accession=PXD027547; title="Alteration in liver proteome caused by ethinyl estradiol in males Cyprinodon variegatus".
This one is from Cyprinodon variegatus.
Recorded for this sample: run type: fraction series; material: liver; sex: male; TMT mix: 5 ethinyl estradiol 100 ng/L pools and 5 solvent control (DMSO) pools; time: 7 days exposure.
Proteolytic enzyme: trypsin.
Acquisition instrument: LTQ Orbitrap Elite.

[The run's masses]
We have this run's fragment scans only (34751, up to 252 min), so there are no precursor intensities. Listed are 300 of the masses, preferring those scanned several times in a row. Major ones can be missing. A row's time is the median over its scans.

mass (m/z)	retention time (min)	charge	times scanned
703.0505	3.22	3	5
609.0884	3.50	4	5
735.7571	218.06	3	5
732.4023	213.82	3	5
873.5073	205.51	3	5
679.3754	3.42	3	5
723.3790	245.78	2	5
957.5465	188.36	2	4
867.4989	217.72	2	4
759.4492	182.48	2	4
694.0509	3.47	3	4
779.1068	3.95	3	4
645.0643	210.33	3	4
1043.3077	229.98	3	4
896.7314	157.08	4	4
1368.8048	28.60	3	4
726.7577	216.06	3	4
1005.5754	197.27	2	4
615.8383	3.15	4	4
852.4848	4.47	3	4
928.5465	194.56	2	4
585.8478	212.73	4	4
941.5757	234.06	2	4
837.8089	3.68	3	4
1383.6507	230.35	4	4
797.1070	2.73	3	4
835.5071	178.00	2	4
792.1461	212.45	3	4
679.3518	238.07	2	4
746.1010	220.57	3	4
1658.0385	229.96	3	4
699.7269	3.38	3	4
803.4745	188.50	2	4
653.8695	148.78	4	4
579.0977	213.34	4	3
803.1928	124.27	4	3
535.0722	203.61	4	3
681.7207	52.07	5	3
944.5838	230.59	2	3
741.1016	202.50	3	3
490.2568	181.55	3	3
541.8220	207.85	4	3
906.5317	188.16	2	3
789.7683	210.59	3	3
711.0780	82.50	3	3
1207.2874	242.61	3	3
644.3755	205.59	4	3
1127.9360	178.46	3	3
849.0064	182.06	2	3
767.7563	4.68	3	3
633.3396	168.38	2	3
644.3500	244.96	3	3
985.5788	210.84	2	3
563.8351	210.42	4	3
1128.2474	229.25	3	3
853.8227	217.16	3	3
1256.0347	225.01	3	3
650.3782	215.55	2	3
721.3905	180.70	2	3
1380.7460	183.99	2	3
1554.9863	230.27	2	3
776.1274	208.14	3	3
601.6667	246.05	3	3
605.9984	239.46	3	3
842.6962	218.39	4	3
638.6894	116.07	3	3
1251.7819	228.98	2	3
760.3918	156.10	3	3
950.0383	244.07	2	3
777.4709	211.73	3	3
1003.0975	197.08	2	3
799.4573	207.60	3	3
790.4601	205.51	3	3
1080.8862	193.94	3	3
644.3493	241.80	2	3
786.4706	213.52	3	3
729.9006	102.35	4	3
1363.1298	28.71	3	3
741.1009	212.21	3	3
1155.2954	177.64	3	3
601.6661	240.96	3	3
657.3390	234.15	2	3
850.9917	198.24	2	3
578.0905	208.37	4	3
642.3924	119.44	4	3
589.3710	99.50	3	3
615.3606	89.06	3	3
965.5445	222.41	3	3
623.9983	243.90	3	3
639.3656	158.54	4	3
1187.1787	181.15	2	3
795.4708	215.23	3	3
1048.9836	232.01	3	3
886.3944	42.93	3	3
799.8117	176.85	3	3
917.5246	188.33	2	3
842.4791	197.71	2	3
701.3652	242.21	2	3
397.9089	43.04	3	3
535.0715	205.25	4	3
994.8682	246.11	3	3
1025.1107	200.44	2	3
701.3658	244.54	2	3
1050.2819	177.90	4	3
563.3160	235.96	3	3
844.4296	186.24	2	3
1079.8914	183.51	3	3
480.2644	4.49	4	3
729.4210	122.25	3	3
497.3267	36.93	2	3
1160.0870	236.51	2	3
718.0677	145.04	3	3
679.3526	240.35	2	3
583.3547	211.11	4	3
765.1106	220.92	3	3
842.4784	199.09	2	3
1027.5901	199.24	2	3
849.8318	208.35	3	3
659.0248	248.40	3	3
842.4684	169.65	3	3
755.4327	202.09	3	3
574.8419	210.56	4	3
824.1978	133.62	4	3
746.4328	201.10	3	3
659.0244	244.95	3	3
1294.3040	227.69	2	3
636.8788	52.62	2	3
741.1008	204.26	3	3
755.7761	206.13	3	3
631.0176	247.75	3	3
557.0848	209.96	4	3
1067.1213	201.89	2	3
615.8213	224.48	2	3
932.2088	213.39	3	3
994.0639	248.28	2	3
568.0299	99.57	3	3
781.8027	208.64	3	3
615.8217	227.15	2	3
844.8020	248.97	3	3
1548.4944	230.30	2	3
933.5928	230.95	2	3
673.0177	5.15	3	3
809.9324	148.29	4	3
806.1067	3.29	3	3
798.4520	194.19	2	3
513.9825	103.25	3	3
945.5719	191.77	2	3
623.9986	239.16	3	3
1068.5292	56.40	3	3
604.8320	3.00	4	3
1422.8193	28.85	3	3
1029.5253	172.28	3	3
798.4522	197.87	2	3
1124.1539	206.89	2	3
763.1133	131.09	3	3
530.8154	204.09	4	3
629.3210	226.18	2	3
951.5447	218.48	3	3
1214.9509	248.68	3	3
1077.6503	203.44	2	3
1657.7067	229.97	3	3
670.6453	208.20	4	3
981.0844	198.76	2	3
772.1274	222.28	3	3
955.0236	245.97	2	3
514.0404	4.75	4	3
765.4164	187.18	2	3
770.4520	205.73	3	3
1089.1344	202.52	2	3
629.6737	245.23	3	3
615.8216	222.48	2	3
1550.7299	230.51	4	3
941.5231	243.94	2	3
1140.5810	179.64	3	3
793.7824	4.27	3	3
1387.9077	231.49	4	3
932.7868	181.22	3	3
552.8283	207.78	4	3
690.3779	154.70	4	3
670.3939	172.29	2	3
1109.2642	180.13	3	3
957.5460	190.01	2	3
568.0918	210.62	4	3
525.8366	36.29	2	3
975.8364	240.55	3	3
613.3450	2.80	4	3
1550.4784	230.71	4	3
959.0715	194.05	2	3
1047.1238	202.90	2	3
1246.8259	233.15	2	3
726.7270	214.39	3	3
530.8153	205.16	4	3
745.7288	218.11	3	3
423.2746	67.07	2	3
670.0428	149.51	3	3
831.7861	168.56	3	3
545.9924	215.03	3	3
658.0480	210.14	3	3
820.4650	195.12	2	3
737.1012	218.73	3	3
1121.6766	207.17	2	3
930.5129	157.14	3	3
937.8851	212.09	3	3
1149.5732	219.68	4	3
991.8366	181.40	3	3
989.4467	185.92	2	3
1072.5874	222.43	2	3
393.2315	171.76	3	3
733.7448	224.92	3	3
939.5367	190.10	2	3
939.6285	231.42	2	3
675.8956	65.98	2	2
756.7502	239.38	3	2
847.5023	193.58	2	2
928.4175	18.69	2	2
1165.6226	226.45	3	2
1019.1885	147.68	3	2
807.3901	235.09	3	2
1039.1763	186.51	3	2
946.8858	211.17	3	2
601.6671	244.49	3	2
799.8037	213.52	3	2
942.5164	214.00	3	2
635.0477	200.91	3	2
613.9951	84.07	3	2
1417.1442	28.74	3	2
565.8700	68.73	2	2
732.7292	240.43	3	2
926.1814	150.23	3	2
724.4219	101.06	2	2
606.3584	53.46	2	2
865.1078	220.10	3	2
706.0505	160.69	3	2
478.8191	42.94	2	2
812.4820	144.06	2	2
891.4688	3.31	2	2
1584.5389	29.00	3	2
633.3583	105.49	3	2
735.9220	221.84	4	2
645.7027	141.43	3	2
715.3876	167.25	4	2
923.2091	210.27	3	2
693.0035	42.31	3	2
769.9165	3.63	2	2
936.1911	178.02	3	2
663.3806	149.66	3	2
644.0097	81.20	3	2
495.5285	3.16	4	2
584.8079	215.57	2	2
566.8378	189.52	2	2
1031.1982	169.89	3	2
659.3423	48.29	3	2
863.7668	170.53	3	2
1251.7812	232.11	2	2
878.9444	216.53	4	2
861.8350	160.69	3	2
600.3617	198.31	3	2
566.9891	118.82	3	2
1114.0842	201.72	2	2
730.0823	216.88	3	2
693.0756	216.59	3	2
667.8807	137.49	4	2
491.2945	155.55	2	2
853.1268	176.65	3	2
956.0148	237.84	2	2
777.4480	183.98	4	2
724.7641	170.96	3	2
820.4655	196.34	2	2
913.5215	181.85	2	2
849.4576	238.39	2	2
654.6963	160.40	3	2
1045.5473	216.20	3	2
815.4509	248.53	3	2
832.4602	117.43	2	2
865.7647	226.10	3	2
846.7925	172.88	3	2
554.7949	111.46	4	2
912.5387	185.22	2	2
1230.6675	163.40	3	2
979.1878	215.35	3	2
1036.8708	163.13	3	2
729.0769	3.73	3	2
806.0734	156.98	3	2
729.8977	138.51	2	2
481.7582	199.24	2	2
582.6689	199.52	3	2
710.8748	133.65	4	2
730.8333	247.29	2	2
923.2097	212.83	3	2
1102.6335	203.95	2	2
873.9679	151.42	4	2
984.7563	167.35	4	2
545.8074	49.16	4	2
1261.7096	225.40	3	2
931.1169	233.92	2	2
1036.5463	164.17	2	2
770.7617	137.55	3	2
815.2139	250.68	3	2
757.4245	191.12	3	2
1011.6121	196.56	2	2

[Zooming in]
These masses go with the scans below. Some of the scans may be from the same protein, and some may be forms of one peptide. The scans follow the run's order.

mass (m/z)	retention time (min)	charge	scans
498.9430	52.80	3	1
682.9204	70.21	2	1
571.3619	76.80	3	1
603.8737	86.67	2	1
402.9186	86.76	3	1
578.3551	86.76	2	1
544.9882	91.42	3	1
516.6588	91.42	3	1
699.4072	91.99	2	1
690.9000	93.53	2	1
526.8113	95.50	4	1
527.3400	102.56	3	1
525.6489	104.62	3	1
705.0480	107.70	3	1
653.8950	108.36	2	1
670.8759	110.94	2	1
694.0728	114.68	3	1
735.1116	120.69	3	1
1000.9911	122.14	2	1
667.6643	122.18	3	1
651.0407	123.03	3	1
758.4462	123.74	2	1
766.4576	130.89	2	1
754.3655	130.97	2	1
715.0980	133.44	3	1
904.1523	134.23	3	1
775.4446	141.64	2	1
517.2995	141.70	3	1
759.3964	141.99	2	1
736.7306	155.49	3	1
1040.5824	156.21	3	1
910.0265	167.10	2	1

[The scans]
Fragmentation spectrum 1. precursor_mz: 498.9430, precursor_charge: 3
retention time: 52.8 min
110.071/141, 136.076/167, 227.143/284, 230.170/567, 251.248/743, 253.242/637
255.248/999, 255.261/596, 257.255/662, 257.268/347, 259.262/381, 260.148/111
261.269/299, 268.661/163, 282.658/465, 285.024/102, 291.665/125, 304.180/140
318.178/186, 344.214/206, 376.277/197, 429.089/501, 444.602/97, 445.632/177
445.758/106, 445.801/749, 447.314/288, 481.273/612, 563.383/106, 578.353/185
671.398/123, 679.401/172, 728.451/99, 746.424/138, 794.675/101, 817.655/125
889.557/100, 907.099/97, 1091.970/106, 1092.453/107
Ions assigned: 376.277 is y_1 +K[+229.1629], 447.314 is y_2 +A, 578.353 is y_3 +M, 679.401 is y_4 +T, 344.214 is b_1 +[+229.1629]-N, 481.273 is b_2 +H, 291.665 is b_3++ +T, 282.658 is b_3-H2O++, 318.178 is b_4-H2O++, 110.071 is Imm-H, 136.076 is Imm-Y, 230.170 is whole tag
Putative peptide: [+229.1629]-NHTAYTMAK[+229.1629]
ID confidence: secure, 99%
From: Hydroxysteroid dehydrogenase-like protein 2 (A0A3Q2CZ52)

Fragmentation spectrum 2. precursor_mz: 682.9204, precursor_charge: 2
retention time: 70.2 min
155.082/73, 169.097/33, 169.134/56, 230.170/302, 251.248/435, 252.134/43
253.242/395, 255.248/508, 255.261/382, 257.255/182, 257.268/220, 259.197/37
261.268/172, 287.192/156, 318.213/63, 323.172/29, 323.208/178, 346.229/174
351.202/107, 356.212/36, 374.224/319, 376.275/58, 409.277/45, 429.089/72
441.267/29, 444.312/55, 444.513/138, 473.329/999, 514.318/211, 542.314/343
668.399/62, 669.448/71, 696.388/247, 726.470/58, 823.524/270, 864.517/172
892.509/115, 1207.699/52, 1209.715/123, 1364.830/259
Ions assigned: 376.275 is y_1 +K[+229.1629], 473.329 is y_2 +P, 669.448 is y_4 +PV, 726.470 is y_5 +G, 823.524 is y_6 +P, 287.192 is b_1 +[+229.1629]-G, 374.224 is b_2 +S, 542.314 is b_4 +PA, 696.388 is b_6 +PG, 892.509 is b_8 +PV, 356.212 is b_2-H2O, 259.197 is a_1, 346.229 is a_2, 514.318 is a_4, 864.517 is a_8, 1364.830 is p, 252.134 is PGP internal, 323.172 is PAPG internal, 351.202 is PGPV internal, 230.170 is whole tag
Putative peptide: [+229.1629]-GSPAPGPVPK[+229.1629]
ID confidence: secure, 99%
From: Glutathione S-transferase omega (A0A3Q2DAH8)

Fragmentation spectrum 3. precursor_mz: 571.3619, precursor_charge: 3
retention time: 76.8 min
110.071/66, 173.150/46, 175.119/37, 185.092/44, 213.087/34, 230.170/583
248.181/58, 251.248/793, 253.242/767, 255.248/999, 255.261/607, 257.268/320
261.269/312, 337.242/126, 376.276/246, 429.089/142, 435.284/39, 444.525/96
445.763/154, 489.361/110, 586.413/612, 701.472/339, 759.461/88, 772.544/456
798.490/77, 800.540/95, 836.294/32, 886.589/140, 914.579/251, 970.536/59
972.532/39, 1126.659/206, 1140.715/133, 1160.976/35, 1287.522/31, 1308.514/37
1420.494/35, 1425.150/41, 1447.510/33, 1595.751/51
Ions assigned: 376.276 is y_1 +K[+229.1629], 489.361 is y_2 +L, 586.413 is y_3 +P, 798.490 is y_5 +PD, 701.472 is b_2 +[+229.1629]-K[+229.1629]N, 800.540 is b_3 +V, 914.579 is b_4 +N, 1126.659 is b_6 +PD, 772.544 is a_3, 886.589 is a_4, 230.170 is whole tag
Putative peptide: [+229.1629]-K[+229.1629]NVNPDPLK[+229.1629]
ID confidence: probable, 95%
From: N(4)-(Beta-N-acetylglucosaminyl)-L-asparaginase (A0A3Q2CE59)

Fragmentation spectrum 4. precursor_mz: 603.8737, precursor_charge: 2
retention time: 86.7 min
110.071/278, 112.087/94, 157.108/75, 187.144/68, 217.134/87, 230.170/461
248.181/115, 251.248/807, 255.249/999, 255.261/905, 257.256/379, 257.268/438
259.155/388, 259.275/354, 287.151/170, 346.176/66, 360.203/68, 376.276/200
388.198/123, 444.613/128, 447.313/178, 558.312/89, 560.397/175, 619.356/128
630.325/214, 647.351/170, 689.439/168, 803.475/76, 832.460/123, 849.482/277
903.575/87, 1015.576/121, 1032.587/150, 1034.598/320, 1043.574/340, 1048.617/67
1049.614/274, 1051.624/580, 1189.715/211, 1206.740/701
Ions assigned: 376.276 is y_1 +K[+229.1629], 447.313 is y_2 +A, 560.397 is y_3 +L, 689.439 is y_4 +E, 903.575 is y_6 +TI, 647.351 is b_5, 287.151 is b_2-NH3, 388.198 is b_3-NH3, 630.325 is b_5-NH3, 619.356 is a_5, 1206.740 is p, 112.087 is Imm-R-NH3, 230.170 is whole tag
Putative peptide: RFTIELAK[+229.1629]
ID confidence: probable, 90%
From: Glutamate dehydrogenase (A0A3Q2DRA7)

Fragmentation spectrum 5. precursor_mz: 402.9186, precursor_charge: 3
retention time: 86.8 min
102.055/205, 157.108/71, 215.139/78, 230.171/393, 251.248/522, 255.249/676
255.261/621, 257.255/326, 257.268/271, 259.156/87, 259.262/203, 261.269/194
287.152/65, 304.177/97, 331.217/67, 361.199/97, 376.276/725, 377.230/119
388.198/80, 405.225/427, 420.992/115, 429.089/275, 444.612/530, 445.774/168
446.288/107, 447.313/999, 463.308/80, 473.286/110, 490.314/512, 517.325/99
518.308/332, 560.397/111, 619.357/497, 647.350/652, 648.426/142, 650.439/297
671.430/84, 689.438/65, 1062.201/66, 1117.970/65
Same neutral mass as scan 4, in a different charge state and at about the same time. Shared peaks include scan 4's b_5, y_1, y_2, y_3 and y_4.
Ions assigned: 376.276 is y_1 +K[+229.1629], 447.313 is y_2 +A, 560.397 is y_3 +L, 689.438 is y_4 +E, 304.177 is b_2 +RF, 405.225 is b_3 +T, 518.308 is b_4 +I, 647.350 is b_5 +E, 671.430 is y_4-H2O, 287.152 is b_2-NH3, 388.198 is b_3-NH3, 377.230 is a_3, 490.314 is a_4, 619.357 is a_5, 102.055 is Imm-E, 230.171 is whole tag
Putative peptide: RFTIELAK[+229.1629]
ID confidence: secure, 99%
From: Glutamate dehydrogenase (A0A3Q2DRA7)

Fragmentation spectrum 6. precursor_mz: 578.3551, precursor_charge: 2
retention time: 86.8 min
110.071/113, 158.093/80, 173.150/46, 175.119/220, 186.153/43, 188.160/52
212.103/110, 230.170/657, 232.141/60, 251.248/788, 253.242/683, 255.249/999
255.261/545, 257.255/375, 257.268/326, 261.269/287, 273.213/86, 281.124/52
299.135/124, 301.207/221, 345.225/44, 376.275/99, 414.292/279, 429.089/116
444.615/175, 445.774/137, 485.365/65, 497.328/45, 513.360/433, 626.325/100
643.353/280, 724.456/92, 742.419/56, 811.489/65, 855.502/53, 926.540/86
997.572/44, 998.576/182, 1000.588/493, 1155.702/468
Ions assigned: 175.119 is y_1 +R, 232.141 is y_2 +G, 345.225 is y_3 +L, 643.353 is y_6 +PNS, 742.419 is y_7 +V, 855.502 is y_8 +I, 301.207 is b_1 +[+229.1629]-A, 414.292 is b_2 +I, 513.360 is b_3 +V, 724.456 is b_5 +PN, 811.489 is b_6 +S, 158.093 is y_1-NH3, 626.325 is y_6-NH3, 273.213 is a_1, 485.365 is a_3, 1155.702 is p, 281.124 is PNS-H2O internal, 299.135 is PNS internal, 230.170 is whole tag
Putative peptide: [+229.1629]-AIVPNSLGR
ID confidence: probable, 95%
From: NADPH:adrenodoxin oxidoreductase, mitochondrial (A0A3Q2E0K1)

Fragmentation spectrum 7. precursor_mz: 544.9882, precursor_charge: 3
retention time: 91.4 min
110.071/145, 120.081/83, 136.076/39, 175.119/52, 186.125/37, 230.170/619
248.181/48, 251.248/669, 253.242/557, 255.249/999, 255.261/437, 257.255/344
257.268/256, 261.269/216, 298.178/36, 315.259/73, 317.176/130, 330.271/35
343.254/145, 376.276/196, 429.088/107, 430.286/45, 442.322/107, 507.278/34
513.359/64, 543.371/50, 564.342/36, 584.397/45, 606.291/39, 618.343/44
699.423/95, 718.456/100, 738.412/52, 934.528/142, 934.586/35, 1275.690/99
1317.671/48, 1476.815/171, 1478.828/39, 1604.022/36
Ions assigned: 376.276 is y_1 +K[+229.1629], 718.456 is y_3 +WR, 934.528 is y_5 +SE, 343.254 is b_1 +[+229.1629]-L, 442.322 is b_2 +V, 513.359 is b_3 +A, 584.397 is b_4 +A, 699.423 is b_5 +D, 315.259 is a_1, 230.170 is whole tag
Putative peptide: [+229.1629]-LVAADSEWRK[+229.1629]
ID confidence: probable, 90%
From: Serine--tRNA ligase, cytoplasmic (A0A3Q2ECX2)

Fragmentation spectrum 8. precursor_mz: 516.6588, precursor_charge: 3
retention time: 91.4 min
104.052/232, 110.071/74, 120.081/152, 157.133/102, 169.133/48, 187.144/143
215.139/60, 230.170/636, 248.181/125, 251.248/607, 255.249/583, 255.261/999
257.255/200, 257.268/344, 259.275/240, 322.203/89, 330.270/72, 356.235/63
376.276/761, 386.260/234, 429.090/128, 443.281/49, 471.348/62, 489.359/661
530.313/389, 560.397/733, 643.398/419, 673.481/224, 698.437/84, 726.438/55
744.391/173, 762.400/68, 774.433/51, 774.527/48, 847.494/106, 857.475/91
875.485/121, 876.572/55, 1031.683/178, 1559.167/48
Ions assigned: 376.276 is y_1 +K[+229.1629], 489.359 is y_2 +I, 560.397 is y_3 +A, 673.481 is y_4 +L, 774.527 is y_5 +T, 471.348 is b_2 +IK[+229.1629], 643.398 is b_4 +GD, 322.203 is b_4++, 774.433 is b_5 +M, 875.485 is b_6 +T, 857.475 is b_6-H2O, 847.494 is a_6, 187.144 is TL-CO internal, 215.139 is TL internal, 530.313 is K[+229.1629]GD internal, 104.052 is Imm-M, 230.170 is whole tag
Putative peptide: IK[+229.1629]GDMTLAIK[+229.1629]
ID confidence: secure, 99%
From: Hydroxysteroid dehydrogenase-like protein 2 (A0A3Q2CZ52)

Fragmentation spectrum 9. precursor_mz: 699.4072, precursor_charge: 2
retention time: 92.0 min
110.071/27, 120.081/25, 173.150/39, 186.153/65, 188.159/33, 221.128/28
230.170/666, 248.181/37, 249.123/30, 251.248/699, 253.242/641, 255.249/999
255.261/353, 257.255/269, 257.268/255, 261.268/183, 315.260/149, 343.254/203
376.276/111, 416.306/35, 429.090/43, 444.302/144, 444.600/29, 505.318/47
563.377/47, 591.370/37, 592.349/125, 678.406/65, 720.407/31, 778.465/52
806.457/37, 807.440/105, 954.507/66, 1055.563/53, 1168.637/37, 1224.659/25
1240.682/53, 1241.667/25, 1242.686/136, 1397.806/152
Ions assigned: 376.276 is y_1 +K[+229.1629], 505.318 is y_2 +E, 592.349 is y_3 +S, 720.407 is y_4 +Q, 807.440 is y_5 +S, 954.507 is y_6 +F, 1055.563 is y_7 +T, 343.254 is b_1 +[+229.1629]-L, 444.302 is b_2 +T, 591.370 is b_3 +F, 678.406 is b_4 +S, 806.457 is b_5 +Q, 315.260 is a_1, 416.306 is a_2, 563.377 is a_3, 778.465 is a_5, 1397.806 is p, 120.081 is Imm-F, 230.170 is whole tag
Putative peptide: [+229.1629]-LTFSQSEK[+229.1629]
ID confidence: secure, 99%
From: Coatomer subunit beta' (A0A3Q2EGM5)

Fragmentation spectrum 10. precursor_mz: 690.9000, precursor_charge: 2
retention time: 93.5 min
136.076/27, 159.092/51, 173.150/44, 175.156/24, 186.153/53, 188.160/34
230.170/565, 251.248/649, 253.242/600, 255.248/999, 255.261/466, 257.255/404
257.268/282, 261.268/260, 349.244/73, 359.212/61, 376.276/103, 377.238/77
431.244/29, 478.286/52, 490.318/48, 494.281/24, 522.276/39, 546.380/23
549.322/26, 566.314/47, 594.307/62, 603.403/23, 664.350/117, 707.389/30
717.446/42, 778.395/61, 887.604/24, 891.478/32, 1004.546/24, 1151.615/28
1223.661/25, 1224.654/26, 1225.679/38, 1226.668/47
Ions assigned: 376.276 is y_1 +K[+229.1629], 490.318 is y_2 +N, 603.403 is y_3 +L, 717.446 is y_4 +N, 377.238 is b_1 +[+229.1629]-F, 478.286 is b_2 +T, 549.322 is b_3 +A, 664.350 is b_4 +D, 778.395 is b_5 +N, 891.478 is b_6 +L, 349.244 is a_1, 230.170 is whole tag
Putative peptide: [+229.1629]-FTADNLNK[+229.1629]
ID confidence: probable, 90%
From: Serine--tRNA ligase, cytoplasmic (A0A3Q2ECX2)

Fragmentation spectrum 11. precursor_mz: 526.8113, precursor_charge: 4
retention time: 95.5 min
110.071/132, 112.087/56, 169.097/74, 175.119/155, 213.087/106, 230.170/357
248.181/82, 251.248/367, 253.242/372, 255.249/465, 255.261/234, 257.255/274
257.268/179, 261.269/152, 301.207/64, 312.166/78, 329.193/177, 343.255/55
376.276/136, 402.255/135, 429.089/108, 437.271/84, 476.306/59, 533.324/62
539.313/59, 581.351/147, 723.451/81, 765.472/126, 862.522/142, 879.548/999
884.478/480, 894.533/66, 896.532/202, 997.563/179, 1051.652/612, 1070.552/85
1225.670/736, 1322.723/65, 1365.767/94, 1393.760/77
Ions assigned: 175.119 is y_1 +R, 329.193 is y_3 +PG, 879.548 is y_8, 301.207 is b_1 +[+229.1629]-A, 402.255 is b_2 +T, 884.478 is b_6, 997.563 is b_7 +I, 1225.670 is b_9 +ID, 1322.723 is b_10 +P, 1393.760 is b_11 +A, 312.166 is y_3-NH3, 581.351 is y_5-NH3, 765.472 is y_7-NH3, 862.522 is y_8-NH3, 1365.767 is a_11, 169.097 is PA internal, 213.087 is PD internal, 112.087 is Imm-R-NH3, 230.170 is whole tag
Putative peptide: [+229.1629]-ATNRPDIIDPAILRPGR
ID confidence: secure, 99%
From: Transitional endoplasmic reticulum ATPase (A0A3Q2CVW5)

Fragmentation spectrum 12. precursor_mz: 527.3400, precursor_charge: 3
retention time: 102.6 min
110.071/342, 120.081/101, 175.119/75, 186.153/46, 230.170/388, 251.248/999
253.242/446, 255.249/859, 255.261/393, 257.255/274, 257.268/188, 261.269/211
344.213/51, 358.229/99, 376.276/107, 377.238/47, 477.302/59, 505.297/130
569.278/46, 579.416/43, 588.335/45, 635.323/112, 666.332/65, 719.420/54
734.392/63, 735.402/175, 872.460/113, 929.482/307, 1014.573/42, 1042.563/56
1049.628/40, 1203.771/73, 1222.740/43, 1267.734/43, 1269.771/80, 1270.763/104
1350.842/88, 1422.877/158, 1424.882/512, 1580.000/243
Ions assigned: 376.276 is y_1 +K[+229.1629], 1203.771 is y_6, 377.238 is b_1 +[+229.1629]-F, 635.323 is b_3 +EE, 734.392 is b_4 +V, 1580.000 is p, 120.081 is Imm-F, 230.170 is whole tag
Putative peptide: [+229.1629]-FEEVLK[+229.1629]K[+229.1629]
ID confidence: probable, 90%
From: creatine kinase (CKB, A0A3Q2DAT8)

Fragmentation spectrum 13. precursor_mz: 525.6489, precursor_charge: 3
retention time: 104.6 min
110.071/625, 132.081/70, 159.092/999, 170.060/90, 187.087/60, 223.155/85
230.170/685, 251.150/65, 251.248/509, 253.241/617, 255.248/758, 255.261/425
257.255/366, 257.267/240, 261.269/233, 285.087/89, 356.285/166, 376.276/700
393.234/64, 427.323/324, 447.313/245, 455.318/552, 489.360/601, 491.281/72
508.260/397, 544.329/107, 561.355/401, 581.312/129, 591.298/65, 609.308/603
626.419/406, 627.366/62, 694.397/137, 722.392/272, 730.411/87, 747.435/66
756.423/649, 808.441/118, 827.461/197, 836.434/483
Ions assigned: 376.276 is y_1 +K[+229.1629], 489.360 is y_2 +L, 626.419 is y_3 +H, 393.234 is b_1 +[+229.1629]-Y, 508.260 is b_2 +D, 609.308 is b_3 +T, 722.392 is b_4 +I, 836.434 is b_5 +N, 591.298 is b_3-H2O, 581.312 is a_3, 694.397 is a_4, 808.441 is a_5, 110.071 is Imm-H, 230.170 is whole tag
Putative peptide: [+229.1629]-YDTINIHLK[+229.1629]
ID confidence: secure, 99%
From: Glutathione S-transferase omega (A0A3Q2DAH8)

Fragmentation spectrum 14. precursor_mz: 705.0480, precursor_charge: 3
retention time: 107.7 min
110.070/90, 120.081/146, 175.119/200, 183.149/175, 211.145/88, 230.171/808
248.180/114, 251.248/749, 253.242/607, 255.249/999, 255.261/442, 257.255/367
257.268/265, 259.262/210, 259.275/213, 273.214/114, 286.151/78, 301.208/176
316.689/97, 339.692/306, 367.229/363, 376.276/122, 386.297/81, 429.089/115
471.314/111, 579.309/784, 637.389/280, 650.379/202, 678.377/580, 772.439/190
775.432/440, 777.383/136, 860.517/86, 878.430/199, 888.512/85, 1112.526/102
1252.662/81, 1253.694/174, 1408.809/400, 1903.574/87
Ions assigned: 175.119 is y_1 +R, 777.383 is y_8, 878.430 is y_9 +T, 1112.526 is y_11 +SF, 367.229 is b_1 +[+229.1629]-H, 579.309 is b_3 +PD, 678.377 is b_4 +V, 339.692 is b_4++, 775.432 is b_5 +P, 888.512 is b_6 +L, 286.151 is y_2-NH3, 650.379 is a_4, 860.517 is a_6, 110.070 is Imm-H, 120.081 is Imm-F, 230.171 is whole tag
Putative peptide: [+229.1629]-HPDVPLISFTGSTGTAQR
ID confidence: secure, 99%
From: Aldehyde dehydrogenase 8 family, member A1 (A0A3Q2C7C0)

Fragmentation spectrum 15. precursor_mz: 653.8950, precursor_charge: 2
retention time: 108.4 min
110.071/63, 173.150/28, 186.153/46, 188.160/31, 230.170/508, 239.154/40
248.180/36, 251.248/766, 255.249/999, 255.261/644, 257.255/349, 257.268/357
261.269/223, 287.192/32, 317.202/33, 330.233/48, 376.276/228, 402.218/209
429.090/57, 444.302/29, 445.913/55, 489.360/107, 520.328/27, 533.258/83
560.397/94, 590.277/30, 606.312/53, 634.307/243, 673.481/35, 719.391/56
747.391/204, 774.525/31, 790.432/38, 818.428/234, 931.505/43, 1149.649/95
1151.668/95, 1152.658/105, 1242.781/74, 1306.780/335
Compared with scan 8, the neutral mass is about 241.18 Da lighter. Recurring here: scan 8's y_1, y_2, y_3, y_4 and y_5. Shifted by that mass: that scan's b_4 to 402.218 (b_2 here), b_5 to 533.258 (b_3 here), b_6 to 634.307 (b_4 here).
Ions assigned: 376.276 is y_1 +K[+229.1629], 489.360 is y_2 +I, 560.397 is y_3 +A, 673.481 is y_4 +L, 774.525 is y_5 +T, 287.192 is b_1 +[+229.1629]-G, 402.218 is b_2 +D, 533.258 is b_3 +M, 634.307 is b_4 +T, 747.391 is b_5 +L, 818.428 is b_6 +A, 931.505 is b_7 +I, 606.312 is a_4, 719.391 is a_5, 790.432 is a_6, 1306.780 is p, 230.170 is whole tag
Putative peptide: [+229.1629]-GDMTLAIK[+229.1629]
ID confidence: secure, 99%
From: Hydroxysteroid dehydrogenase-like protein 2 (A0A3Q2CZ52)

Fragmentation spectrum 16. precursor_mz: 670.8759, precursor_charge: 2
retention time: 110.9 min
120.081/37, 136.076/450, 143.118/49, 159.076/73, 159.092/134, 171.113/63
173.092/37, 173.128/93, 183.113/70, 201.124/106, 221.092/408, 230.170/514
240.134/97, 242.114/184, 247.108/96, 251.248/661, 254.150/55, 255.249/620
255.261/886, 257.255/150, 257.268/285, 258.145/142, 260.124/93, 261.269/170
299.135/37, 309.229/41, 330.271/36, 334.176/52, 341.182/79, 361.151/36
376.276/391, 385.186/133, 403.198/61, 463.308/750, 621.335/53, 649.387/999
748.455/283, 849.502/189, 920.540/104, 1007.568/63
Ions assigned: 376.276 is y_1 +K[+229.1629], 463.308 is y_2 +S, 649.387 is y_3 +W, 748.455 is y_4 +V, 849.502 is y_5 +T, 920.540 is y_6 +A, 1007.568 is y_7 +S, 221.092 is b_2 +YG, 334.176 is b_3 +L, 403.198 is b_4-H2O, 143.118 is GL-CO internal, 159.076 is SA internal, 171.113 is GL internal, 173.092 is AT internal, 173.128 is LS-CO internal, 183.113 is LS-H2O internal, 201.124 is LS internal, 240.134 is GLS-H2O internal, 242.114 is SAT-H2O internal, 258.145 is GLS internal, 260.124 is SAT internal, 136.076 is Imm-Y, 159.092 is Imm-W, 230.170 is whole tag
Putative peptide: YGLSATVWSK[+229.1629]
ID confidence: secure, 99%
From: Aldehyde dehydrogenase 8 family, member A1 (A0A3Q2C7C0)

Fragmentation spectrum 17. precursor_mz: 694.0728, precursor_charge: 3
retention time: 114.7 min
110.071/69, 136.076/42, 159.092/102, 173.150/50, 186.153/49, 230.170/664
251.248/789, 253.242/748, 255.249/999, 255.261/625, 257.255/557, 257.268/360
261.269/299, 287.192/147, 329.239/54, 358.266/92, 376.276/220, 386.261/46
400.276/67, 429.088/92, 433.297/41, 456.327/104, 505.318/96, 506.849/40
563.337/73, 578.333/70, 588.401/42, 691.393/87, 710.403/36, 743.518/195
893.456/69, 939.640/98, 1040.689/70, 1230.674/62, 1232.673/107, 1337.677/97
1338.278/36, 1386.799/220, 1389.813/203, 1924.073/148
Ions assigned: 376.276 is y_1 +K[+229.1629], 505.318 is y_2 +E, 691.393 is y_3 +W, 893.456 is y_5 +SD, 287.192 is b_1 +[+229.1629]-G, 386.261 is b_2 +V, 743.518 is b_3 +K[+229.1629], 939.640 is b_5 +PV, 1040.689 is b_6 +T, 1389.813 is b_9 +FSD, 358.266 is a_2, 159.092 is Imm-W, 230.170 is whole tag
Putative peptide: [+229.1629]-GVK[+229.1629]PVTFSDWEK[+229.1629]
ID confidence: secure, 99%
From: NADPH:adrenodoxin oxidoreductase, mitochondrial (A0A3Q2E0K1)

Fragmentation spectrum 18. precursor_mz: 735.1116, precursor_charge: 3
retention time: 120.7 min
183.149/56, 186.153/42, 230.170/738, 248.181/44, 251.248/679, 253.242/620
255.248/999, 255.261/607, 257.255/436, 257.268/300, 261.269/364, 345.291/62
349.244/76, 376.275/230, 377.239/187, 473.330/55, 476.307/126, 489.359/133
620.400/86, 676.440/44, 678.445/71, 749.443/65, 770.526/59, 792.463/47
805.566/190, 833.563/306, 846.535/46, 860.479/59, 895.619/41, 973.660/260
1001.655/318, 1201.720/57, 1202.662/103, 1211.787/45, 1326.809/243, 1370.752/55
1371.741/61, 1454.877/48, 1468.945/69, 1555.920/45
Ions assigned: 376.275 is y_1 +K[+229.1629], 489.359 is y_2 +L, 620.400 is y_3 +M, 749.443 is y_4 +E, 1202.662 is y_8, 1370.752 is y_10 +PA, 377.239 is b_1 +[+229.1629]-F, 476.307 is b_2 +V, 833.563 is b_3 +K[+229.1629], 1001.655 is b_5 +PA, 1211.787 is b_7 +PI, 1326.809 is b_8 +D, 1454.877 is b_9 +Q, 792.463 is b_10++ +E, 860.479 is y_5-NH3, 349.244 is a_1, 805.566 is a_3, 973.660 is a_5, 230.170 is whole tag
Putative peptide: [+229.1629]-FVK[+229.1629]PAPIDQEMLK[+229.1629]
ID confidence: secure, 99%
From: Serine--tRNA ligase, cytoplasmic (A0A3Q2ECX2)

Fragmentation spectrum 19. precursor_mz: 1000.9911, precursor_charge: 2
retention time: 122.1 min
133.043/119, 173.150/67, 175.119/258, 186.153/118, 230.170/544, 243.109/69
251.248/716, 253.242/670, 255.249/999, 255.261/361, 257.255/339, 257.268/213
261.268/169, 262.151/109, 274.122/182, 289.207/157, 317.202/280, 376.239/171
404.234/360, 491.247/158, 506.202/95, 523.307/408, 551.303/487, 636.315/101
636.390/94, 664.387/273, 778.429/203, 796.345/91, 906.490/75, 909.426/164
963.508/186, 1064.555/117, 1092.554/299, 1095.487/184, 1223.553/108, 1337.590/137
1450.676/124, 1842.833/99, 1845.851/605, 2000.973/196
Ions assigned: 175.119 is y_1 +R, 262.151 is y_2 +S, 636.315 is y_5 +LC[+57.0215]T, 796.345 is y_6 +C[+57.0215], 909.426 is y_7 +I, 1095.487 is y_9 +GE, 1223.553 is y_10 +Q, 1337.590 is y_11 +N, 1450.676 is y_12 +L, 317.202 is b_1 +[+229.1629]-S, 404.234 is b_2 +S, 551.303 is b_3 +F, 664.387 is b_4 +L, 778.429 is b_5 +N, 906.490 is b_6 +Q, 963.508 is b_7 +G, 1092.554 is b_8 +E, 506.202 is y_4-NH3, 289.207 is a_1, 376.239 is a_2, 523.307 is a_3, 636.390 is a_4, 1064.555 is a_8, 2000.973 is p, 243.109 is NQ internal, 274.122 is IC[+57.0215] internal, 133.043 is Imm-C(cam), 230.170 is whole tag
Putative peptide: [+229.1629]-SSFLNQGEIC[+57.0215]LC[+57.0215]TSR
ID confidence: secure, 99%
From: Aldehyde dehydrogenase 8 family, member A1 (A0A3Q2C7C0)

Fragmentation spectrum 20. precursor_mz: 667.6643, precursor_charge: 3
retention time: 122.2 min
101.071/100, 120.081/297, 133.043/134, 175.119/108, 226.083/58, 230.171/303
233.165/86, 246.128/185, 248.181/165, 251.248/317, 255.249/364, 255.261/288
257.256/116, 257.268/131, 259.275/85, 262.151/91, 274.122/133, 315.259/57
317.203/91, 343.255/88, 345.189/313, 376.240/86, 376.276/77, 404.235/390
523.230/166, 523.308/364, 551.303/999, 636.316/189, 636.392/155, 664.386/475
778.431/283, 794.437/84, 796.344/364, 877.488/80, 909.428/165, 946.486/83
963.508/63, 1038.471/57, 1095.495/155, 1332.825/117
Same neutral mass as scan 19, at another charge and at about the same time. Shared peaks include scan 19's b_5, b_7, y_1, y_2, y_5, y_6, y_7 and y_9.
Ions assigned: 175.119 is y_1 +R, 262.151 is y_2 +S, 523.230 is y_4 +C[+57.0215]T, 636.316 is y_5 +L, 796.344 is y_6 +C[+57.0215], 909.428 is y_7 +I, 1038.471 is y_8 +E, 1095.495 is y_9 +G, 317.203 is b_1 +[+229.1629]-S, 404.235 is b_2 +S, 551.303 is b_3 +F, 664.386 is b_4 +L, 778.431 is b_5 +N, 963.508 is b_7 +QG, 345.189 is y_3-H2O, 946.486 is b_7-NH3, 376.240 is a_2, 523.308 is a_3, 636.392 is a_4, 246.128 is IC[+57.0215]-CO internal, 274.122 is IC[+57.0215] internal, 101.071 is Imm-Q, 120.081 is Imm-F, 133.043 is Imm-C(cam), 230.171 is whole tag
Putative peptide: [+229.1629]-SSFLNQGEIC[+57.0215]LC[+57.0215]TSR
ID confidence: secure, 99%
From: Aldehyde dehydrogenase 8 family, member A1 (A0A3Q2C7C0)

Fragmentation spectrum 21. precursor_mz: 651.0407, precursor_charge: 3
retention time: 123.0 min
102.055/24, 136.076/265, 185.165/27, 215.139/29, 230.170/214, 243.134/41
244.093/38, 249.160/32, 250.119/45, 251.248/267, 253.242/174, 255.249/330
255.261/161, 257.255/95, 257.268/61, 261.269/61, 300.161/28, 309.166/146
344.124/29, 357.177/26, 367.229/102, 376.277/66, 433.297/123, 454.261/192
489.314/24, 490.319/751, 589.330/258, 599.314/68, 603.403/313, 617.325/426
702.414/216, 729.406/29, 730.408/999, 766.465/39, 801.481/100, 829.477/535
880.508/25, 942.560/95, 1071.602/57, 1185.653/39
Ions assigned: 376.277 is y_1 +K[+229.1629], 433.297 is y_2 +G, 490.319 is y_3 +G, 603.403 is y_4 +I, 766.465 is y_5 +Y, 880.508 is y_6 +N, 367.229 is b_1 +[+229.1629]-H, 454.261 is b_2 +S, 617.325 is b_3 +Y, 309.166 is b_3++, 730.408 is b_4 +L, 829.477 is b_5 +V, 942.560 is b_6 +L, 1071.602 is b_7 +E, 1185.653 is b_8 +N, 599.314 is b_3-H2O, 300.161 is b_3-H2O++, 589.330 is a_3, 702.414 is a_4, 801.481 is a_5, 215.139 is LE-CO internal, 243.134 is LE internal, 244.093 is EN internal, 357.177 is LEN internal, 102.055 is Imm-E, 136.076 is Imm-Y, 230.170 is whole tag
Putative peptide: [+229.1629]-HSYLVLENYIGGK[+229.1629]
ID confidence: secure, 99%
From: Aldehyde dehydrogenase 8 family, member A1 (A0A3Q2C7C0)

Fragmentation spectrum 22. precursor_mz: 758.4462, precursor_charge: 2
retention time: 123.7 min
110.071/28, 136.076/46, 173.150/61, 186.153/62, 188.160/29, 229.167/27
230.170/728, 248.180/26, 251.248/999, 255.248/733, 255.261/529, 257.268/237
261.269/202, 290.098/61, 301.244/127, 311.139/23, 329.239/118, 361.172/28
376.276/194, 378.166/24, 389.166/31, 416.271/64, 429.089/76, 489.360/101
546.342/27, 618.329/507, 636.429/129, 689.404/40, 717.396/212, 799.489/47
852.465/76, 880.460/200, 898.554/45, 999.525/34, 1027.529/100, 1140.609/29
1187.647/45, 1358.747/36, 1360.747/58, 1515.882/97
Ions assigned: 376.276 is y_1 +K[+229.1629], 489.360 is y_2 +I, 636.429 is y_3 +F, 799.489 is y_4 +Y, 898.554 is y_5 +V, 1187.647 is y_8 +SSD, 329.239 is b_1 +[+229.1629]-V, 416.271 is b_2 +S, 618.329 is b_4 +SD, 717.396 is b_5 +V, 880.460 is b_6 +Y, 1027.529 is b_7 +F, 1140.609 is b_8 +I, 301.244 is a_1, 689.404 is a_5, 852.465 is a_6, 1515.882 is p, 290.098 is SSD internal, 378.166 is DVY internal, 389.166 is SSDV internal, 136.076 is Imm-Y, 230.170 is whole tag
Putative peptide: [+229.1629]-VSSDVYFIK[+229.1629]
ID confidence: favoured, 75%

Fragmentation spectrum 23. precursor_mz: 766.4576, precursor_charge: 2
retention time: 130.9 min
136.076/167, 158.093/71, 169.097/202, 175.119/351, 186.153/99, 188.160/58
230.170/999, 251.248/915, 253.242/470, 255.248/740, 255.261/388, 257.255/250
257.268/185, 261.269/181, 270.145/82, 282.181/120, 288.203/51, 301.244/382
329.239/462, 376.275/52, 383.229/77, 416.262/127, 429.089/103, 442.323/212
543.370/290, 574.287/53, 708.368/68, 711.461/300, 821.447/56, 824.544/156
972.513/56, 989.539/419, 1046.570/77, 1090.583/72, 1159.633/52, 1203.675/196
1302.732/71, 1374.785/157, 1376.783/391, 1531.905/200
Ions assigned: 175.119 is y_1 +R, 288.203 is y_2 +L, 416.262 is y_3 +Q, 708.368 is y_5 +YE, 821.447 is y_6 +I, 989.539 is y_8 +PA, 1090.583 is y_9 +T, 1203.675 is y_10 +L, 329.239 is b_1 +[+229.1629]-V, 442.323 is b_2 +L, 543.370 is b_3 +T, 711.461 is b_5 +PA, 824.544 is b_6 +I, 158.093 is y_1-NH3, 972.513 is y_8-NH3, 301.244 is a_1, 1531.905 is p, 270.145 is TPA internal, 282.181 is PAI internal, 383.229 is LTPA internal, 574.287 is PAIYE internal, 136.076 is Imm-Y, 230.170 is whole tag
Putative peptide: [+229.1629]-VLTPAIYEQLR
ID confidence: secure, 99%
From: creatine kinase (CKB, A0A3Q2DAT8)

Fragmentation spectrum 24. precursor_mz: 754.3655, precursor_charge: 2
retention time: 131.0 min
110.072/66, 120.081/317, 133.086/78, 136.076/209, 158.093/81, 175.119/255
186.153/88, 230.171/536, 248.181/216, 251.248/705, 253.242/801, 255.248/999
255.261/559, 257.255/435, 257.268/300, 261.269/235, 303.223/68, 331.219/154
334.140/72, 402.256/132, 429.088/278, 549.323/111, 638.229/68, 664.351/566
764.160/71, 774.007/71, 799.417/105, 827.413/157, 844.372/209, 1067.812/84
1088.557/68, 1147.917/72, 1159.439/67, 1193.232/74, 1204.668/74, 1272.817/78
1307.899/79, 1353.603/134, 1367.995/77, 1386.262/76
Ions assigned: 175.119 is y_1 +R, 844.372 is y_6, 331.219 is b_1 +[+229.1629]-T, 402.256 is b_2 +A, 549.323 is b_3 +F, 664.351 is b_4 +D, 827.413 is b_5 +Y, 158.093 is y_1-NH3, 303.223 is a_1, 799.417 is a_5, 334.140 is AFD internal, 120.081 is Imm-F, 136.076 is Imm-Y, 230.171 is whole tag
Putative peptide: [+229.1629]-TAFDYFNNMR
ID confidence: probable, 90%
From: WD repeat-containing protein 44 (A0A3Q2CWM7)

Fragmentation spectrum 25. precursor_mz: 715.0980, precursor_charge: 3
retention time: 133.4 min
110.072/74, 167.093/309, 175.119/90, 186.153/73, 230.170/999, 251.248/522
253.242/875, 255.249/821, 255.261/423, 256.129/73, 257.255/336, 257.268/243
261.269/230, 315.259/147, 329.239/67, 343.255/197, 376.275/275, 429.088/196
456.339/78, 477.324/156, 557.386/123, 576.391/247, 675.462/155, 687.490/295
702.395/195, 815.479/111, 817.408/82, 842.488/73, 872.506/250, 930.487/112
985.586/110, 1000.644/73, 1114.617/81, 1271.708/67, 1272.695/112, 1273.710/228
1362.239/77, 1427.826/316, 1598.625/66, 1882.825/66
Ions assigned: 376.275 is y_1 +K[+229.1629], 477.324 is y_2 +T, 576.391 is y_3 +V, 675.462 is y_4 +V, 343.255 is b_1 +[+229.1629]-I, 702.395 is b_6, 815.479 is b_7 +I, 872.506 is b_8 +G, 985.586 is b_9 +L, 1114.617 is b_10 +E, 315.259 is a_1, 256.129 is PGT internal, 230.170 is whole tag
Putative peptide: [+229.1629]-IGTSGGIGLEPGTVVVTK[+229.1629]
ID confidence: secure, 99%
From: Uridine phosphorylase (A0A3Q2CTQ7)

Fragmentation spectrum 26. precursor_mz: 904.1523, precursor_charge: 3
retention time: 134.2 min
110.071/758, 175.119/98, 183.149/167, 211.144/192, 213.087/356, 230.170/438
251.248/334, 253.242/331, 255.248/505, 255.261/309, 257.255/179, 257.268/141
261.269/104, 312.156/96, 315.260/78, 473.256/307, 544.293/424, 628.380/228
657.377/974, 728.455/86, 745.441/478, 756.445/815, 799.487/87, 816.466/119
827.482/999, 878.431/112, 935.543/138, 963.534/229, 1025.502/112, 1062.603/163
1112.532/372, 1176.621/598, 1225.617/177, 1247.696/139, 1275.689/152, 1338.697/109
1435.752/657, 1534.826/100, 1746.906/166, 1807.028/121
Against scan 14, the neutral mass is about 597.31 Da heavier. Recurring here: scan 14's y_1, y_9 and y_11. Shifted by that mass: scan 14's b_3 to 1176.621 (b_10 here), b_4 to 1275.689 (b_11 here).
Ions assigned: 175.119 is y_1 +R, 878.431 is y_9, 1025.502 is y_10 +F, 1112.532 is y_11 +S, 1225.617 is y_12 +I, 1338.697 is y_13 +L, 1435.752 is y_14 +P, 1534.826 is y_15 +V, 1746.906 is y_17 +PD, 473.256 is b_3 +[+229.1629]-AGD, 544.293 is b_4 +A, 657.377 is b_5 +L, 756.445 is b_6 +V, 827.482 is b_7 +A, 1176.621 is b_10 +HPD, 1275.689 is b_11 +V, 728.455 is a_6, 799.487 is a_7, 1247.696 is a_11, 183.149 is PL-CO internal, 211.144 is PL internal, 213.087 is PD internal, 312.156 is PDV internal, 110.071 is Imm-H, 230.170 is whole tag
Putative peptide: [+229.1629]-AGDALVAHPDVPLISFTGSTGTAQR
ID confidence: secure, 99%
From: Aldehyde dehydrogenase 8 family, member A1 (A0A3Q2C7C0)
Likely co-fragmented peptide: [+229.1629]-LGLDTSFVPNTGK[+229.1629]/2 at m/z 904.02, with 745.441 is y_5, 816.466 is b_6, 963.534 is b_7, 1062.603 is b_8

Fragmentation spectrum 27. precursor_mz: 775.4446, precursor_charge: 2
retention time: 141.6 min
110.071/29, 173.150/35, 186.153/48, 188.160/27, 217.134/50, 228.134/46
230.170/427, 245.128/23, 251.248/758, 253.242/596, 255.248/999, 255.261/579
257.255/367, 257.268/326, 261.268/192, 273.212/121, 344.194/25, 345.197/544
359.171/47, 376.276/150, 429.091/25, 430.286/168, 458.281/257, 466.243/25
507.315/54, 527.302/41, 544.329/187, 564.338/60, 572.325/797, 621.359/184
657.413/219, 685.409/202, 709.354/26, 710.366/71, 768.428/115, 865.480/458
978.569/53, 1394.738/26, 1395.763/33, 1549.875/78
Ions assigned: 376.276 is y_1 +K[+229.1629], 507.315 is y_2 +M, 564.338 is y_3 +G, 621.359 is y_4 +G, 768.428 is y_5 +F, 865.480 is y_6 +P, 978.569 is y_7 +L, 345.197 is b_1 +[+229.1629]-D, 458.281 is b_2 +L, 572.325 is b_3 +N, 685.409 is b_4 +L, 430.286 is a_2, 544.329 is a_3, 657.413 is a_4, 1549.875 is p, 359.171 is PFGG internal, 230.170 is whole tag
Putative peptide: [+229.1629]-DLNLPFGGMK[+229.1629]
ID confidence: secure, 99%
From: Aldehyde dehydrogenase 8 family, member A1 (A0A3Q2C7C0)

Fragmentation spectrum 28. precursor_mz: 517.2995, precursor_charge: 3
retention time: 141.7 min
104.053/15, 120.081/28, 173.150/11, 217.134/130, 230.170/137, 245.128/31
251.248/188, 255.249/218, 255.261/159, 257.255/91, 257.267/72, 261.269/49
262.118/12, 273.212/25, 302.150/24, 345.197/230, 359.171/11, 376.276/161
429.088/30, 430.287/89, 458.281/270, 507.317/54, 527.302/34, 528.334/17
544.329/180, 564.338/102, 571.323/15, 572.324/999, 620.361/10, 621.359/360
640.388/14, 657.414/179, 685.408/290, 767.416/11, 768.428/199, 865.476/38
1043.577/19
Same neutral mass as scan 27, in a different charge state and at about the same time. The peaks in common include scan 27's b_3, b_4, y_1, y_2, y_3, y_4, y_5 and y_6.
Ions assigned: 376.276 is y_1 +K[+229.1629], 507.317 is y_2 +M, 564.338 is y_3 +G, 621.359 is y_4 +G, 768.428 is y_5 +F, 865.476 is y_6 +P, 345.197 is b_1 +[+229.1629]-D, 458.281 is b_2 +L, 572.324 is b_3 +N, 685.408 is b_4 +L, 1043.577 is b_8, 430.287 is a_2, 544.329 is a_3, 657.414 is a_4, 217.134 is PF-CO internal, 245.128 is PF internal, 262.118 is FGG internal, 302.150 is PFG internal, 359.171 is PFGG internal, 104.053 is Imm-M, 120.081 is Imm-F, 230.170 is whole tag
Putative peptide: [+229.1629]-DLNLPFGGMK[+229.1629]
ID confidence: secure, 99%
From: Aldehyde dehydrogenase 8 family, member A1 (A0A3Q2C7C0)

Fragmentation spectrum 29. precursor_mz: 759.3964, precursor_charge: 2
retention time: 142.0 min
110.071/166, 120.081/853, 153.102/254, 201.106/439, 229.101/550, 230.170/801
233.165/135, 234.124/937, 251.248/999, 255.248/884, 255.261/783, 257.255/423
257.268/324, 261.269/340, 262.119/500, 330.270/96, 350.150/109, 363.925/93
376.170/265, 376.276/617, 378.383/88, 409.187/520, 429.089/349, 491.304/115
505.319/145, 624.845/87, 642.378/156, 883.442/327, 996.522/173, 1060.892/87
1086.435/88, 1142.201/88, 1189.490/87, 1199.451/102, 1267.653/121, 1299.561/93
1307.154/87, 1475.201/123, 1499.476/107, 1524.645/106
Ions assigned: 376.276 is y_1 +K[+229.1629], 491.304 is y_2 +D, 883.442 is y_6, 996.522 is y_7 +L, 262.119 is b_2 +NF, 409.187 is b_3 +F, 234.124 is a_2, 120.081 is Imm-F, 230.170 is whole tag
Putative peptide: NFFLLSSSMDK[+229.1629]
ID confidence: secure, 99%
From: WD repeat-containing protein 44 (A0A3Q2CWM7)

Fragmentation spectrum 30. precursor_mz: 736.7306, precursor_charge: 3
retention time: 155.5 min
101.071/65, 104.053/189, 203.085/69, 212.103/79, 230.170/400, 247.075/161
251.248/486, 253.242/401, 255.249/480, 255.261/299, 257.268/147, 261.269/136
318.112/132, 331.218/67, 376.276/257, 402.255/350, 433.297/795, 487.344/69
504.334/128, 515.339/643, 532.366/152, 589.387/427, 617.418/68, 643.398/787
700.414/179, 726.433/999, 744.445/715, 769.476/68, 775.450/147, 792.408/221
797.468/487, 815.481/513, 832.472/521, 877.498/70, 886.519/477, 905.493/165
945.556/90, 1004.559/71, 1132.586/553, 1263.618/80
Ions assigned: 376.276 is y_1 +K[+229.1629], 433.297 is y_2 +G, 532.366 is y_3 +V, 589.387 is y_4 +G, 775.450 is y_6 +GE, 832.472 is y_7 +G, 945.556 is y_8 +L, 331.218 is b_1 +[+229.1629]-T, 402.255 is b_2 +A, 515.339 is b_3 +I, 643.398 is b_4 +Q, 744.445 is b_5 +T, 815.481 is b_6 +A, 886.519 is b_7 +A, 1132.586 is b_9 +MD, 1263.618 is b_10 +M, 700.414 is y_5-H2O, 726.433 is b_5-H2O, 797.468 is b_6-H2O, 487.344 is a_3, 203.085 is AM internal, 247.075 is MD internal, 318.112 is AMD internal, 101.071 is Imm-Q, 104.053 is Imm-M, 230.170 is whole tag
Putative peptide: [+229.1629]-TAIQTAAMDMLGGEGVGK[+229.1629]
ID confidence: secure, 99%
From: Hydroxysteroid dehydrogenase-like protein 2 (A0A3Q2CZ52)

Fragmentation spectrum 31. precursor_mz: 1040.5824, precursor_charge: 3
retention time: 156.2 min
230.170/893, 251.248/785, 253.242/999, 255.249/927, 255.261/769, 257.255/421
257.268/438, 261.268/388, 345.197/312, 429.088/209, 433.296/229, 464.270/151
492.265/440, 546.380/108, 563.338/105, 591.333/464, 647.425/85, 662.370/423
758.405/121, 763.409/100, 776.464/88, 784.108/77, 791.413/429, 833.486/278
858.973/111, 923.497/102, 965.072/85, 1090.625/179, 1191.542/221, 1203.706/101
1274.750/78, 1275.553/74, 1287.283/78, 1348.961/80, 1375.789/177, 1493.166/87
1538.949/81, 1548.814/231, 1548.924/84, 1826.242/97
Ions assigned: 433.296 is y_2 +GK[+229.1629], 546.380 is y_3 +L, 647.425 is y_4 +T, 776.464 is y_5 +E, 833.486 is y_6 +G, 1090.625 is y_9 +SGI, 1203.706 is y_10 +L, 1274.750 is y_11 +A, 1375.789 is y_12 +T, 345.197 is b_1 +[+229.1629]-D, 492.265 is b_2 +F, 591.333 is b_3 +V, 662.370 is b_4 +A, 791.413 is b_5 +E, 1191.542 is b_9, 1548.814 is b_10 +K[+229.1629], 923.497 is b_13++ +PVT, 464.270 is a_2, 563.338 is a_3, 758.405 is PMGDK[+229.1629] internal, 230.170 is whole tag
Putative peptide: [+229.1629]-DFVAEPMGDK[+229.1629]PVTALSGIGETLGK[+229.1629]
ID confidence: secure, 99%
From: Barrier-to-autointegration factor-like protein (A0A3Q2CDU2)

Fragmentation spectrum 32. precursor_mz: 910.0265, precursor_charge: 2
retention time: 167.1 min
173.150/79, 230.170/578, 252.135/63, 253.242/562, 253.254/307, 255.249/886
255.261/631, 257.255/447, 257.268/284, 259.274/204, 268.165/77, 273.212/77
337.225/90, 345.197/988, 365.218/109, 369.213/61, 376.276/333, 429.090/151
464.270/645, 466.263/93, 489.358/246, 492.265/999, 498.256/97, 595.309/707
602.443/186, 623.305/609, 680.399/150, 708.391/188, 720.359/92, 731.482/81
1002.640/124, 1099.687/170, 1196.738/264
Ions assigned: 376.276 is y_1 +K[+229.1629], 489.358 is y_2 +I, 602.443 is y_3 +I, 731.482 is y_4 +E, 1002.640 is y_7 +GLT, 1099.687 is y_8 +P, 1196.738 is y_9 +P, 345.197 is b_1 +[+229.1629]-D, 492.265 is b_2 +F, 623.305 is b_3 +M, 720.359 is b_4 +P, 464.270 is a_2, 595.309 is a_3, 252.135 is PPG internal, 268.165 is PGL internal, 365.218 is PPGL internal, 369.213 is PGLT internal, 466.263 is PPGLT internal, 498.256 is PGLTE internal, 230.170 is whole tag
Putative peptide: [+229.1629]-DFMPPGLTEIIK[+229.1629]
ID confidence: secure, 99%
From: Serine--tRNA ligase, cytoplasmic (A0A3Q2ECX2)

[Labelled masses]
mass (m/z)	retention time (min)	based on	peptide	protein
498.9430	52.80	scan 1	[+229.1629]-NHTAYTMAK[+229.1629]	Hydroxysteroid dehydrogenase-like protein 2 (A0A3Q2CZ52)
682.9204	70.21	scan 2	[+229.1629]-GSPAPGPVPK[+229.1629]	Glutathione S-transferase omega (A0A3Q2DAH8)
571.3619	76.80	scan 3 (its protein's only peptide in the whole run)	[+229.1629]-K[+229.1629]NVNPDPLK[+229.1629]	N(4)-(Beta-N-acetylglucosaminyl)-L-asparaginase (A0A3Q2CE59) (rests on one peptide)
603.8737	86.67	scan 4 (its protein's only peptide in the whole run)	RFTIELAK[+229.1629]	Glutamate dehydrogenase (A0A3Q2DRA7) (rests on one peptide)
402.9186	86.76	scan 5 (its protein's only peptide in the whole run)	RFTIELAK[+229.1629]	Glutamate dehydrogenase (A0A3Q2DRA7) (rests on one peptide)
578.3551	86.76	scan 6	[+229.1629]-AIVPNSLGR	NADPH:adrenodoxin oxidoreductase, mitochondrial (A0A3Q2E0K1)
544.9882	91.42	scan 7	[+229.1629]-LVAADSEWRK[+229.1629]	Serine--tRNA ligase, cytoplasmic (A0A3Q2ECX2)
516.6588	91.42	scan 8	IK[+229.1629]GDMTLAIK[+229.1629]	Hydroxysteroid dehydrogenase-like protein 2 (A0A3Q2CZ52)
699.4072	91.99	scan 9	[+229.1629]-LTFSQSEK[+229.1629]	Coatomer subunit beta' (A0A3Q2EGM5)
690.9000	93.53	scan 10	[+229.1629]-FTADNLNK[+229.1629]	Serine--tRNA ligase, cytoplasmic (A0A3Q2ECX2)
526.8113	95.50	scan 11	[+229.1629]-ATNRPDIIDPAILRPGR	Transitional endoplasmic reticulum ATPase (A0A3Q2CVW5)
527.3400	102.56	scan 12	[+229.1629]-FEEVLK[+229.1629]K[+229.1629]	CKB
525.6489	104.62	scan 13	[+229.1629]-YDTINIHLK[+229.1629]	Glutathione S-transferase omega (A0A3Q2DAH8)
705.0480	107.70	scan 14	[+229.1629]-HPDVPLISFTGSTGTAQR	Aldehyde dehydrogenase 8 family, member A1 (A0A3Q2C7C0)
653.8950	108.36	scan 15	[+229.1629]-GDMTLAIK[+229.1629]	Hydroxysteroid dehydrogenase-like protein 2 (A0A3Q2CZ52)
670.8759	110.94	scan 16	YGLSATVWSK[+229.1629]	Aldehyde dehydrogenase 8 family, member A1 (A0A3Q2C7C0)
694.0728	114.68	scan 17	[+229.1629]-GVK[+229.1629]PVTFSDWEK[+229.1629]	NADPH:adrenodoxin oxidoreductase, mitochondrial (A0A3Q2E0K1)
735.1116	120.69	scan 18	[+229.1629]-FVK[+229.1629]PAPIDQEMLK[+229.1629]	Serine--tRNA ligase, cytoplasmic (A0A3Q2ECX2)
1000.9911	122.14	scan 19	[+229.1629]-SSFLNQGEIC[+57.0215]LC[+57.0215]TSR	Aldehyde dehydrogenase 8 family, member A1 (A0A3Q2C7C0)
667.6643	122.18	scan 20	[+229.1629]-SSFLNQGEIC[+57.0215]LC[+57.0215]TSR	Aldehyde dehydrogenase 8 family, member A1 (A0A3Q2C7C0)
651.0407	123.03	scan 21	[+229.1629]-HSYLVLENYIGGK[+229.1629]	Aldehyde dehydrogenase 8 family, member A1 (A0A3Q2C7C0)
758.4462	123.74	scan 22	[+229.1629]-VSSDVYFIK[+229.1629] (uncertain)	-
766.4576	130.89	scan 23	[+229.1629]-VLTPAIYEQLR	CKB
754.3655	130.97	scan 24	[+229.1629]-TAFDYFNNMR	WD repeat-containing protein 44 (A0A3Q2CWM7)
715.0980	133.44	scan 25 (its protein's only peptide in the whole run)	[+229.1629]-IGTSGGIGLEPGTVVVTK[+229.1629]	Uridine phosphorylase (A0A3Q2CTQ7) (rests on one peptide)
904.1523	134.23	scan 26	[+229.1629]-AGDALVAHPDVPLISFTGSTGTAQR	Aldehyde dehydrogenase 8 family, member A1 (A0A3Q2C7C0)
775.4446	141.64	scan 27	[+229.1629]-DLNLPFGGMK[+229.1629]	Aldehyde dehydrogenase 8 family, member A1 (A0A3Q2C7C0)
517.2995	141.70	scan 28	[+229.1629]-DLNLPFGGMK[+229.1629]	Aldehyde dehydrogenase 8 family, member A1 (A0A3Q2C7C0)
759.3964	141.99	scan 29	NFFLLSSSMDK[+229.1629]	WD repeat-containing protein 44 (A0A3Q2CWM7)
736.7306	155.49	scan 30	[+229.1629]-TAIQTAAMDMLGGEGVGK[+229.1629]	Hydroxysteroid dehydrogenase-like protein 2 (A0A3Q2CZ52)
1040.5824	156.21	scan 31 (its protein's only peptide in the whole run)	[+229.1629]-DFVAEPMGDK[+229.1629]PVTALSGIGETLGK[+229.1629]	Barrier-to-autointegration factor-like protein (A0A3Q2CDU2) (rests on one peptide)
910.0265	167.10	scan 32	[+229.1629]-DFMPPGLTEIIK[+229.1629]	Serine--tRNA ligase, cytoplasmic (A0A3Q2ECX2)

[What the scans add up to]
- Scans 1, 8, 15 and 30: 4 peptides of Hydroxysteroid dehydrogenase-like protein 2 (A0A3Q2CZ52). These scans cover residues 164-172, 199-216 and 395-404 of its 417 residues.
- Scans 2 and 13: 2 peptides of Glutathione S-transferase omega (A0A3Q2DAH8). These scans cover residues 10-19 and 47-55 of its 239 residues.
- Scans 6 and 17: 2 peptides of NADPH:adrenodoxin oxidoreductase, mitochondrial (A0A3Q2E0K1). These scans cover residues 383-391 and 455-466 of its 497 residues.
- Scans 7, 10, 18 and 32: 4 peptides of Serine--tRNA ligase, cytoplasmic (A0A3Q2ECX2). These scans cover residues 36-45, 48-55 and 458-482 of its 512 residues.
- Scans 12 and 23: 2 peptides of creatine kinase (CKB, A0A3Q2DAT8). These scans cover residues 33-43 and 308-314 of its 381 residues.
- Scans 14, 16, 19, 20, 21, 26, 27 and 28: 6 peptides of Aldehyde dehydrogenase 8 family, member A1 (A0A3Q2C7C0). These scans cover residues 5-17, 193-217, 257-271, 396-405 and 431-440 of its 466 residues.
- Scans 24 and 29: 2 peptides of WD repeat-containing protein 44 (A0A3Q2CWM7). These scans cover residues 539-548 and 616-626 of its 910 residues.